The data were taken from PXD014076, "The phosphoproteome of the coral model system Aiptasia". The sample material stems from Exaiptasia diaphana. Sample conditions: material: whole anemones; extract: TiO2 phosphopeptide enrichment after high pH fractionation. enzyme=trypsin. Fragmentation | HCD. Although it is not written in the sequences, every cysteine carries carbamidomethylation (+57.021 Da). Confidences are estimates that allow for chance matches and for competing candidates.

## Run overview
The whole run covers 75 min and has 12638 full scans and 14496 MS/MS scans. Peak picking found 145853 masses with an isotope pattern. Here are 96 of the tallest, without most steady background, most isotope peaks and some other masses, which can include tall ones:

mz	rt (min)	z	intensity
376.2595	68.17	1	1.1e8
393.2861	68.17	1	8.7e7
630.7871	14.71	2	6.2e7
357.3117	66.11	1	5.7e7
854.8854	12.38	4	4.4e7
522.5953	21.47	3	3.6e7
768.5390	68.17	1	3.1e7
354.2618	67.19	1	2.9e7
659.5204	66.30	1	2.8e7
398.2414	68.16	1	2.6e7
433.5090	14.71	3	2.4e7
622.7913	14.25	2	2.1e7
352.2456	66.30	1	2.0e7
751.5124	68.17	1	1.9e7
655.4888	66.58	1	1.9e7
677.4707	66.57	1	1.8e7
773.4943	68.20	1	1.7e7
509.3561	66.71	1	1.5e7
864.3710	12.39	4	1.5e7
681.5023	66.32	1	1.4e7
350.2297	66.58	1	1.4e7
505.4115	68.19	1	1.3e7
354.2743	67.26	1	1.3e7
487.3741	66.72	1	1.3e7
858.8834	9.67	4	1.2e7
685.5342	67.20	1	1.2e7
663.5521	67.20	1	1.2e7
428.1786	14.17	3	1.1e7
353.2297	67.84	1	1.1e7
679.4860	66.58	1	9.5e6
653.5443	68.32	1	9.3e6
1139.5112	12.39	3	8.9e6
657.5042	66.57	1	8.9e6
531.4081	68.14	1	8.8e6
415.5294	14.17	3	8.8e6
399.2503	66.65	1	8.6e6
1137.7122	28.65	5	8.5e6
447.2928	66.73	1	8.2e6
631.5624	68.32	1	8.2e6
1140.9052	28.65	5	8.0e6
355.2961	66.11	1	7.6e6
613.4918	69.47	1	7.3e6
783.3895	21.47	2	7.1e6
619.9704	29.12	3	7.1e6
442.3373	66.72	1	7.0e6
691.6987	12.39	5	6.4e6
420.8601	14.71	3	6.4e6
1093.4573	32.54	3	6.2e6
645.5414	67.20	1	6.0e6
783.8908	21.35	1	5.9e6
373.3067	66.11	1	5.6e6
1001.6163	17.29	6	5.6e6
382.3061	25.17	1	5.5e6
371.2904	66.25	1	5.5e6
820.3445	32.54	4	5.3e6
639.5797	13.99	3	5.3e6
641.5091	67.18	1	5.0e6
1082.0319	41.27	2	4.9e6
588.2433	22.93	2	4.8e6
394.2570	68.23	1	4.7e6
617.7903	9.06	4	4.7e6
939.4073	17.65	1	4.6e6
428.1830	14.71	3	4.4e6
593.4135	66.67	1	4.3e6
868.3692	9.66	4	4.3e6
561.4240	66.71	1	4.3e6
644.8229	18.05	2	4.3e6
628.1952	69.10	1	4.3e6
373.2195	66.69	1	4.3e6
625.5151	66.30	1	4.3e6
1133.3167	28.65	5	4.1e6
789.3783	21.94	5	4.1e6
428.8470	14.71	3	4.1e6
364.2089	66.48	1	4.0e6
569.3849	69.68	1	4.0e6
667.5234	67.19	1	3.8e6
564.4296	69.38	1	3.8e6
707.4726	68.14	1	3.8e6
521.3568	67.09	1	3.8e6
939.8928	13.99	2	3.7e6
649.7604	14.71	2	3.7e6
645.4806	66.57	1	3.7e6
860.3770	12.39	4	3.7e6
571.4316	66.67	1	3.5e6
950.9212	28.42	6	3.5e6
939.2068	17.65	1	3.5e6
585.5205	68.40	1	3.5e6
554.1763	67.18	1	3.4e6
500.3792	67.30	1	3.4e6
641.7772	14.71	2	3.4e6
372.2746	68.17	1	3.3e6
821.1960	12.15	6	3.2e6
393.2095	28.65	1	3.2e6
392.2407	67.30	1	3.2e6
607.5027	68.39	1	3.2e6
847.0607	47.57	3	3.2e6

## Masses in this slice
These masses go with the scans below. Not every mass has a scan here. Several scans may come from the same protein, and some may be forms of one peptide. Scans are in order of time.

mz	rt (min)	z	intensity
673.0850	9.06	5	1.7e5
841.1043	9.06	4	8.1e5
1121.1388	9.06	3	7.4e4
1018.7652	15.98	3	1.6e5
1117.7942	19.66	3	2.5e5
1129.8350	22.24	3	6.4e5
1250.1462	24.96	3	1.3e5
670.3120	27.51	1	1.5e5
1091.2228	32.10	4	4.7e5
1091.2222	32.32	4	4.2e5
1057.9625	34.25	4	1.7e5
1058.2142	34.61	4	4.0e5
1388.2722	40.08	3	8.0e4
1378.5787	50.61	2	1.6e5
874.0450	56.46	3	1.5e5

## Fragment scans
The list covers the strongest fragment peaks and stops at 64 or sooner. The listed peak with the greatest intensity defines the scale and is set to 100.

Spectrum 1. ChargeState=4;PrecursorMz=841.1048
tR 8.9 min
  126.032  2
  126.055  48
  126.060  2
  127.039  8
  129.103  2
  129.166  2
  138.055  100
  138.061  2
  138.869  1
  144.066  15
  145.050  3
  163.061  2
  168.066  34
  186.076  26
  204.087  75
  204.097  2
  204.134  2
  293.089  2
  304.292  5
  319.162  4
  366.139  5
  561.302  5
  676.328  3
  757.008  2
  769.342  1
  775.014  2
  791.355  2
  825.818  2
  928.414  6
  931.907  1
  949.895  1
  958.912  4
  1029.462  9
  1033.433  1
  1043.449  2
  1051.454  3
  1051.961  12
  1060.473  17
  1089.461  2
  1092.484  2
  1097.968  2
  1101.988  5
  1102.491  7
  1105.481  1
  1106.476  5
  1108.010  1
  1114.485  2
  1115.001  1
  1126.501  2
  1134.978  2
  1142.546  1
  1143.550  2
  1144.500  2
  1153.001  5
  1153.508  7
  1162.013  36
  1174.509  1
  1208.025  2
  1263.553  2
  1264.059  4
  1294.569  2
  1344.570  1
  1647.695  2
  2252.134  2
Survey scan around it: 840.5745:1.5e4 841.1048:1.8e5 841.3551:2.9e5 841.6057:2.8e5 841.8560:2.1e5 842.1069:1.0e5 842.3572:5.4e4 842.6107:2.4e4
Proposed sequence: KEEMNNTMITHDDNKDGK carrying about 1241 Da of N-glycan of unsettled composition, 90%
Peak annotations: 129.103 (y1-H2O), 138.055 (HexNAc fragment), 144.066 (HexNAc fragment), 168.066 (HexNAc-2H2O), 186.076 (HexNAc-H2O), 204.087 (HexNAc), 204.134 (y2), 319.162 (y3), 366.139 (HexHexNAc), 561.302 (y5), 676.328 (y6), 775.014 (Y1 3+), 791.355 (y7), 928.414 (y8), 931.907 (y16 2+), 958.912 (b16 2+), 1029.462 (y9), 1060.473 (Y0 2+), 1142.546 (y10), 1143.550 (y10 isotope), 1162.013 (Y1 2+), 1263.553 (Y2 2+), 1264.059 (Y2 2+ isotope), 1344.570 (Y3 2+)

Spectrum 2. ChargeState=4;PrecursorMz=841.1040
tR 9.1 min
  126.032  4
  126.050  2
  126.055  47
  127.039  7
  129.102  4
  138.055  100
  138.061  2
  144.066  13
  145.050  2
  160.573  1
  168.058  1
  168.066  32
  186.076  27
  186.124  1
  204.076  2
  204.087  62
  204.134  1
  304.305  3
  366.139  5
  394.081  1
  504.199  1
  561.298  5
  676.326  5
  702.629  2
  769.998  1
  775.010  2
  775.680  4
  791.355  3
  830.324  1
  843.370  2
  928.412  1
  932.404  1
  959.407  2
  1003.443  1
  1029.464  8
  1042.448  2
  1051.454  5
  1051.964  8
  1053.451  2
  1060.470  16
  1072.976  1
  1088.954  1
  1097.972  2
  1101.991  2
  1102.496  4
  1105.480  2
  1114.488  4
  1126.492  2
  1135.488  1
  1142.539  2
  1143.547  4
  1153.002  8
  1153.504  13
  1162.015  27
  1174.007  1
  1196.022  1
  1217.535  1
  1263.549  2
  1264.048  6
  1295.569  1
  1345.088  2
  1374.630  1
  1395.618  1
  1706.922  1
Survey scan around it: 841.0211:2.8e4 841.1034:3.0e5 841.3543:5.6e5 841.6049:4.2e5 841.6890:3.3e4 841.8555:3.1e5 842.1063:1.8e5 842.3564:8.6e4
Proposed sequence: KEEMNNTMITHDDNKDGK, glycosylated (about 1241 Da of glycan, composition uncertain), 90%
Peak annotations: 129.102 (y1-H2O), 138.055 (HexNAc fragment), 144.066 (HexNAc fragment), 168.066 (HexNAc-2H2O), 186.076 (HexNAc-H2O), 186.124 (y2-H2O), 204.087 (HexNAc), 204.134 (y2), 366.139 (HexHexNAc), 561.298 (y5), 676.326 (y6), 775.010 (Y1 3+), 791.355 (y7), 928.412 (y8), 1029.464 (y9), 1060.470 (Y0 2+), 1142.539 (y10), 1162.015 (Y1 2+), 1263.549 (Y2 2+), 1374.630 (y12)

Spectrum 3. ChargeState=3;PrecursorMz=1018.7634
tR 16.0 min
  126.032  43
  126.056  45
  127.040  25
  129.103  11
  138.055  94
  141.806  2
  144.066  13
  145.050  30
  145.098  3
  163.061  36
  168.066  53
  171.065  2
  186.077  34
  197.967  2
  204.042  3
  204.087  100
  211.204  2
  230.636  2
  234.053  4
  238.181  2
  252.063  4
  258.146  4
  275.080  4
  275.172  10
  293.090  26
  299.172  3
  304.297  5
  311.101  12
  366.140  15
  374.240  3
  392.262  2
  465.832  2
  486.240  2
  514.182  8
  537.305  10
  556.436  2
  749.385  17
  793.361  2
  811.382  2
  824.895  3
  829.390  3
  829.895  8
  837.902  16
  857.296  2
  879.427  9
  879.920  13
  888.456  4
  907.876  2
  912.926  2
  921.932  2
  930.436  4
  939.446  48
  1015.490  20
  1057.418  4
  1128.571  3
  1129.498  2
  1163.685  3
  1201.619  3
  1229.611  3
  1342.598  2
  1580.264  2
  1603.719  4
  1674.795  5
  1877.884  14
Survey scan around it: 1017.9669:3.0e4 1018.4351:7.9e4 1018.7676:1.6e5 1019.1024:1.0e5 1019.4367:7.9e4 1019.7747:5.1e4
Proposed sequence: TEN[Glycan:HexNAc2Hex6]TTIHEPDYVQK isolated at M+1, 90%
Peak annotations: 129.103 (y1-H2O), 138.055 (HexNAc fragment), 144.066 (HexNAc fragment), 168.066 (HexNAc-2H2O), 186.077 (HexNAc-H2O), 204.087 (HexNAc), 258.146 (y2-NH3), 275.172 (y2), 366.140 (HexHexNAc), 374.240 (y3), 537.305 (y4), 749.385 (y6), 837.902 (Y0 2+), 939.446 (Y1 2+), 1015.490 (y8), 1128.571 (y9), 1229.611 (y10), 1674.795 (Y0), 1877.884 (Y1)

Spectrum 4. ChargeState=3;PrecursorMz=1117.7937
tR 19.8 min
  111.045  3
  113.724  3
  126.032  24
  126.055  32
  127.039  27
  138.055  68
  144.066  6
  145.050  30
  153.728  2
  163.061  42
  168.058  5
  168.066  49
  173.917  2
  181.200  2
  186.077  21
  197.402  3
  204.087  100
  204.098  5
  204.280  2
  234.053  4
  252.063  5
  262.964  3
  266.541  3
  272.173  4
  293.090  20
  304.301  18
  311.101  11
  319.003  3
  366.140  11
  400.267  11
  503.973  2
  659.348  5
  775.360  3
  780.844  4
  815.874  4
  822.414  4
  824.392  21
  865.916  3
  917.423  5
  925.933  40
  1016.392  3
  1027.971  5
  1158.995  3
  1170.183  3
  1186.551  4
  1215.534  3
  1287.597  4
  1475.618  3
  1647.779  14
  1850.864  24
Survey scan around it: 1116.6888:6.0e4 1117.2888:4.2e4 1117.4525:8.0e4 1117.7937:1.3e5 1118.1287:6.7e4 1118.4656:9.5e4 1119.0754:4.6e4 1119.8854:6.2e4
Proposed sequence: VN[Glycan:HexNAc2Hex8]FTNSYYGSDKPR isolated at M+1, 90%
Peak annotations: 138.055 (HexNAc fragment), 144.066 (HexNAc fragment), 168.066 (HexNAc-2H2O), 186.077 (HexNAc-H2O), 204.087 (HexNAc), 272.173 (y2), 366.140 (HexHexNAc), 400.267 (y3), 659.348 (y6), 822.414 (y7), 824.392 (Y0 2+), 925.933 (Y1 2+), 1186.551 (y10), 1287.597 (y11), 1647.779 (Y0), 1850.864 (Y1)

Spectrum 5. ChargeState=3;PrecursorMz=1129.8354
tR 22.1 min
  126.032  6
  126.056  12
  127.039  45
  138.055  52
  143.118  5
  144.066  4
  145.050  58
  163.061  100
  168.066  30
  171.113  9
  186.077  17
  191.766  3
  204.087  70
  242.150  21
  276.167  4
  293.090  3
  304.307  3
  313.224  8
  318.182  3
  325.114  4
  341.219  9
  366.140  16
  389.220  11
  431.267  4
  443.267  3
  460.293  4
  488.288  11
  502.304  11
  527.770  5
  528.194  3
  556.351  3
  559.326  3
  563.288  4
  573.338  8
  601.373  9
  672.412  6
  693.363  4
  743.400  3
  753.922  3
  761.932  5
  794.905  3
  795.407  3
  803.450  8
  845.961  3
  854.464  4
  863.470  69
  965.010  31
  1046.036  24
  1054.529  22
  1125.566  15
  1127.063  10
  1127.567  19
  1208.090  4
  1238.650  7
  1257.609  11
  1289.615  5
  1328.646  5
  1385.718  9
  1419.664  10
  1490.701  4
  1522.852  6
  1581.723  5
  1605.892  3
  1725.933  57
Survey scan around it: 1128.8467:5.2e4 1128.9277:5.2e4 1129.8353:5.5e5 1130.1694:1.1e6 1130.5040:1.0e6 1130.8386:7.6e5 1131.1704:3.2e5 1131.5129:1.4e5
Proposed sequence: VAAVFIAPQHN[Glycan:HexNAc2Hex9]VTR, 90%
Peak annotations: 138.055 (HexNAc fragment), 143.118 (a2), 144.066 (HexNAc fragment), 168.066 (HexNAc-2H2O), 171.113 (b2), 186.077 (HexNAc-H2O), 204.087 (HexNAc), 242.150 (b3), 276.167 (y2), 313.224 (a4), 318.182 (internal AVF), 341.219 (b4), 366.140 (HexHexNAc), 389.220 (internal AAVF), 431.267 (internal AVFI), 460.293 (a5), 488.288 (b5), 528.194 (Hex2HexNAc), 601.373 (b6), 672.412 (b7), 761.932 (Y0 2+), 863.470 (Y1 2+), 965.010 (Y2 2+), 1046.036 (Y3 2+), 1127.063 (Y4 2+), 1127.567 (Y4 2+ isotope), 1208.090 (Y5 2+), 1522.852 (Y0), 1725.933 (Y1)

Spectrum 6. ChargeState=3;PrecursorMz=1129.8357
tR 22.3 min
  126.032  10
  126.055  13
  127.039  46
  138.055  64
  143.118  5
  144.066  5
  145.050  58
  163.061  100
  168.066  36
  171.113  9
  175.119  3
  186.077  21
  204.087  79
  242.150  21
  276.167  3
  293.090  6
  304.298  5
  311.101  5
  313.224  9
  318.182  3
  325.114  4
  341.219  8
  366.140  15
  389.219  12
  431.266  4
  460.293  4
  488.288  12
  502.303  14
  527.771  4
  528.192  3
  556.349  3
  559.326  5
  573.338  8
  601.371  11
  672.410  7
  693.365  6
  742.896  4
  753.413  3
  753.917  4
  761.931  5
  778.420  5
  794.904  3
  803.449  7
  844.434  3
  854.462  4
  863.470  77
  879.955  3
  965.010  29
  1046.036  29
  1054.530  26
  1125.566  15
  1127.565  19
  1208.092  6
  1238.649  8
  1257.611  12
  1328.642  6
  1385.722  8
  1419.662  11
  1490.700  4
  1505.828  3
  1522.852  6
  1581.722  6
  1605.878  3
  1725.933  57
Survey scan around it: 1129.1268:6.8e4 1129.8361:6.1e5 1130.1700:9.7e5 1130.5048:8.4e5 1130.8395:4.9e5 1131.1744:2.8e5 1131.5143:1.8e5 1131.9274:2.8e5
Proposed sequence: VAAVFIAPQHN[Glycan:HexNAc2Hex9]VTR, 90%
Peak annotations: 138.055 (HexNAc fragment), 143.118 (a2), 144.066 (HexNAc fragment), 168.066 (HexNAc-2H2O), 171.113 (b2), 175.119 (y1), 186.077 (HexNAc-H2O), 204.087 (HexNAc), 242.150 (b3), 276.167 (y2), 313.224 (a4), 318.182 (internal AVF), 341.219 (b4), 366.140 (HexHexNAc), 389.219 (internal AAVF), 431.266 (internal AVFI), 460.293 (a5), 488.288 (b5), 528.192 (Hex2HexNAc), 601.371 (b6), 672.410 (b7), 761.931 (Y0 2+), 863.470 (Y1 2+), 965.010 (Y2 2+), 1046.036 (Y3 2+), 1208.092 (Y5 2+), 1522.852 (Y0), 1725.933 (Y1)

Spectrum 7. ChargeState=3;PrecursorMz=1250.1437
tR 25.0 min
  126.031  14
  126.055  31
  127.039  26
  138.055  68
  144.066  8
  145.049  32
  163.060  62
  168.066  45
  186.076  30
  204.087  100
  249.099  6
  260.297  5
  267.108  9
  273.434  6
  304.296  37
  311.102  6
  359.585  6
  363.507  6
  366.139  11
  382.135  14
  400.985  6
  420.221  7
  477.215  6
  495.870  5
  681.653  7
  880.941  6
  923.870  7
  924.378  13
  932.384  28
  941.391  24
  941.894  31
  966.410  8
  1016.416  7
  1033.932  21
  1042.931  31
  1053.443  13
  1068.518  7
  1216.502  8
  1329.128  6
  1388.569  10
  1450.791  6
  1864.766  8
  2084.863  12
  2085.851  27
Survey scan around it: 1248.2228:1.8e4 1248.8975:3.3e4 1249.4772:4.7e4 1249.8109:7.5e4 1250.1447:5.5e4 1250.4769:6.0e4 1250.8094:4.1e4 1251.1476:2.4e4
Proposed sequence: EHDLGN[Glycan:HexNAc2Hex9]YSCEAWSSAR isolated at M+2, 90%
Peak annotations: 138.055 (HexNAc fragment), 144.066 (HexNAc fragment), 168.066 (HexNAc-2H2O), 186.076 (HexNAc-H2O), 204.087 (HexNAc), 249.099 (b2-H2O), 267.108 (b2), 366.139 (HexHexNAc), 382.135 (b3), 420.221 (y4), 477.215 (b4-H2O), 941.391 (Y0 2+), 941.894 (Y0 2+ isotope), 966.410 (y8), 1042.931 (Y1 2+), 1053.443 (y9), 1216.502 (y10), 2084.863 (Y1), 2085.851 (Y1 isotope)

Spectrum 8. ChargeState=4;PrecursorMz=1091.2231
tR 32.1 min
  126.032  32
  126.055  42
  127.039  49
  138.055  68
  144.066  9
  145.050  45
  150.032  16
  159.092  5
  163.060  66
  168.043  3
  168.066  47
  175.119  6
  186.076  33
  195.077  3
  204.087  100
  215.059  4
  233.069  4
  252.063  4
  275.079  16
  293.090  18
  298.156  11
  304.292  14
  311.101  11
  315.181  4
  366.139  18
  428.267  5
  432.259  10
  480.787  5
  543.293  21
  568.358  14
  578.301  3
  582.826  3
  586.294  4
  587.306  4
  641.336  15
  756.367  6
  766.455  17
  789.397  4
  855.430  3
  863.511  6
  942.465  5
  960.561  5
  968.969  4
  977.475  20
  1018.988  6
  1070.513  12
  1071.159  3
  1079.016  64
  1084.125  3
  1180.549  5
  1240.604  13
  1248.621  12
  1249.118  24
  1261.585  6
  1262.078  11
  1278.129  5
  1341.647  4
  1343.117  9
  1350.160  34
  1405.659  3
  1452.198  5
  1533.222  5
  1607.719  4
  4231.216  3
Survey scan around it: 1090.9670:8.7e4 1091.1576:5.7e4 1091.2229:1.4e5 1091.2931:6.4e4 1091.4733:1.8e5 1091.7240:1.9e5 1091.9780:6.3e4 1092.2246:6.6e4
Proposed sequence: WKIDPPQNIYGN[Glycan:HexNAc2Hex9]QSVDESHIR isolated at M+1, 90%
Peak annotations: 138.055 (HexNAc fragment), 144.066 (HexNAc fragment), 159.092 (imm. W), 168.066 (HexNAc-2H2O), 175.119 (y1), 186.076 (HexNAc-H2O), 204.087 (HexNAc), 298.156 (b2-NH3), 315.181 (b2), 366.139 (HexHexNAc), 428.267 (b3), 543.293 (b4), 641.336 (y5), 756.367 (y6), 855.430 (y7), 942.465 (y8), 968.969 (y17-NH3 2+), 977.475 (y17 2+), 1070.513 (y9), 1248.621 (Y0 2+), 1249.118 (Y0 2+ isotope), 1350.160 (Y1 2+)

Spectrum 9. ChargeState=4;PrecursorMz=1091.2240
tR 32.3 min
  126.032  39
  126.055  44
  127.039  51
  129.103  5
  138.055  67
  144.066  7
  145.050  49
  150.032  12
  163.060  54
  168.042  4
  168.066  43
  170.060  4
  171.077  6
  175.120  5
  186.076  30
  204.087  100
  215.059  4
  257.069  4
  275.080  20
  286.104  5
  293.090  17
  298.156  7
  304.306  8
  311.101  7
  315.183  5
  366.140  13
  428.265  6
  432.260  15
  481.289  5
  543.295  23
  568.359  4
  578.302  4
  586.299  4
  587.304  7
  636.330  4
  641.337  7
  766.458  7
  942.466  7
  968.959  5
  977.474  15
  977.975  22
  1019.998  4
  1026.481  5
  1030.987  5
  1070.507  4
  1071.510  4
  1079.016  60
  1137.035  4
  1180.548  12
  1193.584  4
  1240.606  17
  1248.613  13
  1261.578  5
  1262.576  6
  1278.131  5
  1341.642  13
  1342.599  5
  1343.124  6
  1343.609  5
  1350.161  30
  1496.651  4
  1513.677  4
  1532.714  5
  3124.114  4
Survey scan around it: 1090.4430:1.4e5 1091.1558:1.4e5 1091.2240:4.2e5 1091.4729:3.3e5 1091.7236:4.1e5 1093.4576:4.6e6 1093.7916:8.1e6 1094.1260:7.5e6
Proposed sequence: WKIDPPQNIYGN[Glycan:HexNAc2Hex9]QSVDESHIR isolated at M+1, 90%
Peak annotations: 138.055 (HexNAc fragment), 144.066 (HexNAc fragment), 168.066 (HexNAc-2H2O), 175.120 (y1), 186.076 (HexNAc-H2O), 204.087 (HexNAc), 298.156 (b2-NH3), 315.183 (b2), 366.140 (HexHexNAc), 428.265 (b3), 543.295 (b4), 641.337 (y5), 942.466 (y8), 968.959 (y17-NH3 2+), 977.474 (y17 2+), 977.975 (y17 2+ isotope), 1026.481 (y18-NH3 2+), 1248.613 (Y0 2+), 1350.161 (Y1 2+), 1532.714 (Y3 2+)

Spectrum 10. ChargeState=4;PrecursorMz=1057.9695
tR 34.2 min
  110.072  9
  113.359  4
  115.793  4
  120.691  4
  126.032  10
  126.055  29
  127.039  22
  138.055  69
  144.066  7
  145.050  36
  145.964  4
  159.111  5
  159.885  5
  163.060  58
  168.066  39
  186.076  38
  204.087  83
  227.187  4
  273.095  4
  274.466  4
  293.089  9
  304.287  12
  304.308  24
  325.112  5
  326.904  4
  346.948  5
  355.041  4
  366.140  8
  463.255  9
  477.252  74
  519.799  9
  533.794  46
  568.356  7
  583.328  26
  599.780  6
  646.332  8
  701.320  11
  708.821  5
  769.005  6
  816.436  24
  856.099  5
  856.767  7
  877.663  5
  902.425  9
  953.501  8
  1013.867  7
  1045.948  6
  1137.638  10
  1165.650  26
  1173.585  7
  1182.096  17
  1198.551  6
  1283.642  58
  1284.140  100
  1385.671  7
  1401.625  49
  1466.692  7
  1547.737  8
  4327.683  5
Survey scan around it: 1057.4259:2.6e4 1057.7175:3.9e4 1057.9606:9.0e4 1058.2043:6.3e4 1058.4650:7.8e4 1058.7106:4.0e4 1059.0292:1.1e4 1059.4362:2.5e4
Proposed sequence: LNRFDAVHIVPGSEN[Glycan:HexNAc2Hex9]GTFYAR isolated at M+1, 90%
Peak annotations: 110.072 (imm. H), 138.055 (HexNAc fragment), 144.066 (HexNAc fragment), 168.066 (HexNAc-2H2O), 186.076 (HexNAc-H2O), 204.087 (HexNAc), 366.140 (HexHexNAc), 477.252 (b8 2+), 533.794 (b9 2+), 583.328 (b10 2+), 599.780 (y11 2+), 646.332 (b5), 816.436 (b7), 856.099 (Y1 3+), 953.501 (b8), 1165.650 (b10), 1182.096 (Y0 2+), 1198.551 (y11), 1283.642 (Y1 2+), 1284.140 (Y1 2+ isotope)

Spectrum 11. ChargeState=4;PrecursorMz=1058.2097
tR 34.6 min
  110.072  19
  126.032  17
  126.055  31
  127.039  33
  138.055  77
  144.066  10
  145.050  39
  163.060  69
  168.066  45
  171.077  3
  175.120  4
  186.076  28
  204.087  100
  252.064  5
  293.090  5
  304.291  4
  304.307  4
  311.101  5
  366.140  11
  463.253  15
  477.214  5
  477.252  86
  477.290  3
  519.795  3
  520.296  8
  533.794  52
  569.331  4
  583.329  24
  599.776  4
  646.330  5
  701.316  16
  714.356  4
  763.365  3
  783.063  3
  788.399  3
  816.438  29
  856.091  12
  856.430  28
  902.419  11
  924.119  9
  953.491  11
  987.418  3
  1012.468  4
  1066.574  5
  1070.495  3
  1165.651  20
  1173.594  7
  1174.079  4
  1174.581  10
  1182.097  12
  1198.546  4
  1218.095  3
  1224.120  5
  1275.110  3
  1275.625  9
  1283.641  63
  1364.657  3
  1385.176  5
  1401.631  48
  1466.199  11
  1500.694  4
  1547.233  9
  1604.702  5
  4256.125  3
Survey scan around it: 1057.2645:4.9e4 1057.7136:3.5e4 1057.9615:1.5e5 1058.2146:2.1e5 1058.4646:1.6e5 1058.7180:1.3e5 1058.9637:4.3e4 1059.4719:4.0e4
Proposed sequence: LNRFDAVHIVPGSEN[Glycan:HexNAc2Hex9]GTFYAR isolated at M+2, 90%
Peak annotations: 110.072 (imm. H), 138.055 (HexNAc fragment), 144.066 (HexNAc fragment), 168.066 (HexNAc-2H2O), 175.120 (y1), 186.076 (HexNAc-H2O), 204.087 (HexNAc), 366.140 (HexHexNAc), 477.252 (b8 2+), 533.794 (b9 2+), 583.329 (b10 2+), 599.776 (y11 2+), 646.330 (b5), 714.356 (y6), 788.399 (Y0 3+), 816.438 (b7), 856.091 (Y1 3+), 856.430 (Y1 3+ isotope), 953.491 (b8), 1066.574 (b9), 1165.651 (b10), 1182.097 (Y0 2+), 1198.546 (y11), 1283.641 (Y1 2+), 1385.176 (Y2 2+), 1466.199 (Y3 2+), 1547.233 (Y4 2+)

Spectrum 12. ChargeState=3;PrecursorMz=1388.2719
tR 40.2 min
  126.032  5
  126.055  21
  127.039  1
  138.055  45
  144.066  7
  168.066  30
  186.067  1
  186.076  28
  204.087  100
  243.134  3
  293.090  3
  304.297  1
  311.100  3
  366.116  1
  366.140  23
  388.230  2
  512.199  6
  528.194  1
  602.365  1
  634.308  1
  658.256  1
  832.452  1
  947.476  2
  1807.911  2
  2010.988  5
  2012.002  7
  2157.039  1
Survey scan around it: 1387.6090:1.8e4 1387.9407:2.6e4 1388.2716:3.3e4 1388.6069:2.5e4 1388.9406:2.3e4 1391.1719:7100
Proposed sequence: LEYLDINDTETINVR with an N-glycan of about 2353 Da, composition not settled, taking the precursor as the M+2 isotope peak, 90%
Peak annotations: 138.055 (HexNAc fragment), 144.066 (HexNAc fragment), 168.066 (HexNAc-2H2O), 186.076 (HexNAc-H2O), 204.087 (HexNAc), 243.134 (b2), 366.140 (HexHexNAc), 388.230 (y3), 528.194 (Hex2HexNAc), 602.365 (y5), 634.308 (b5), 832.452 (y7), 947.476 (y8), 1807.911 (Y0), 2010.988 (Y1), 2012.002 (Y1 isotope)

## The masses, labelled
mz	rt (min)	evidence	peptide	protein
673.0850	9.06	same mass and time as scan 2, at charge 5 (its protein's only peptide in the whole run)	KEEMNNTMITHDDNKDGK plus an N-glycan near 1241 Da; its composition is open	Reticulocalbin-3 (A0A913XAP7) (rests on one peptide)
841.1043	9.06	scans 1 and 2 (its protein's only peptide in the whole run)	KEEMNNTMITHDDNKDGK, glycosylated (about 1241 Da of glycan, composition uncertain)	Reticulocalbin-3 (A0A913XAP7) (rests on one peptide)
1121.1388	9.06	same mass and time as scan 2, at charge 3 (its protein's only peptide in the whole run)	KEEMNNTMITHDDNKDGK carrying about 1241 Da of N-glycan of unsettled composition	Reticulocalbin-3 (A0A913XAP7) (rests on one peptide)
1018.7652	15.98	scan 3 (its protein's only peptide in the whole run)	TEN[Glycan:HexNAc2Hex6]TTIHEPDYVQK isolated at M+1	Vitamin K-dependent gamma-carboxylase (A0A913Y6F4) (rests on one peptide)
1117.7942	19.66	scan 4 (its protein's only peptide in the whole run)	VN[Glycan:HexNAc2Hex8]FTNSYYGSDKPR isolated at M+1	Thymus-specific serine protease-like (A0A913XLG9) (rests on one peptide)
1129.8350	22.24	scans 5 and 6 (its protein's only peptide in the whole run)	VAAVFIAPQHN[Glycan:HexNAc2Hex9]VTR	TLC domain-containing protein (A0A913WYS6) (rests on one peptide)
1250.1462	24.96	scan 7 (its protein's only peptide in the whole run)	EHDLGN[Glycan:HexNAc2Hex9]YSCEAWSSAR isolated at M+2	Uncharacterized protein (A0A913Y3E8) (rests on one peptide)
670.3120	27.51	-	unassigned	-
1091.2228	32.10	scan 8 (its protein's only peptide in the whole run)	WKIDPPQNIYGN[Glycan:HexNAc2Hex9]QSVDESHIR isolated at M+1	Ferritin (A0A913XQE5) (rests on one peptide)
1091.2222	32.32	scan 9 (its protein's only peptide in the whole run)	WKIDPPQNIYGN[Glycan:HexNAc2Hex9]QSVDESHIR isolated at M+1	Ferritin (A0A913XQE5) (rests on one peptide)
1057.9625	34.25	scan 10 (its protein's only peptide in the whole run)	LNRFDAVHIVPGSEN[Glycan:HexNAc2Hex9]GTFYAR isolated at M+1	BIG2 domain-containing protein (A0A913XJZ4) (rests on one peptide)
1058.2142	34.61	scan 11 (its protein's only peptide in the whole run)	LNRFDAVHIVPGSEN[Glycan:HexNAc2Hex9]GTFYAR isolated at M+2	BIG2 domain-containing protein (A0A913XJZ4) (rests on one peptide)
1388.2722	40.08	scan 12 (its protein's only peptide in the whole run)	LEYLDINDTETINVR with an N-glycan of about 2353 Da, composition not settled, taking the precursor as the M+2 isotope peak	Tyrosinase copper-binding domain-containing protein (A0A913YCI0) (rests on one peptide)
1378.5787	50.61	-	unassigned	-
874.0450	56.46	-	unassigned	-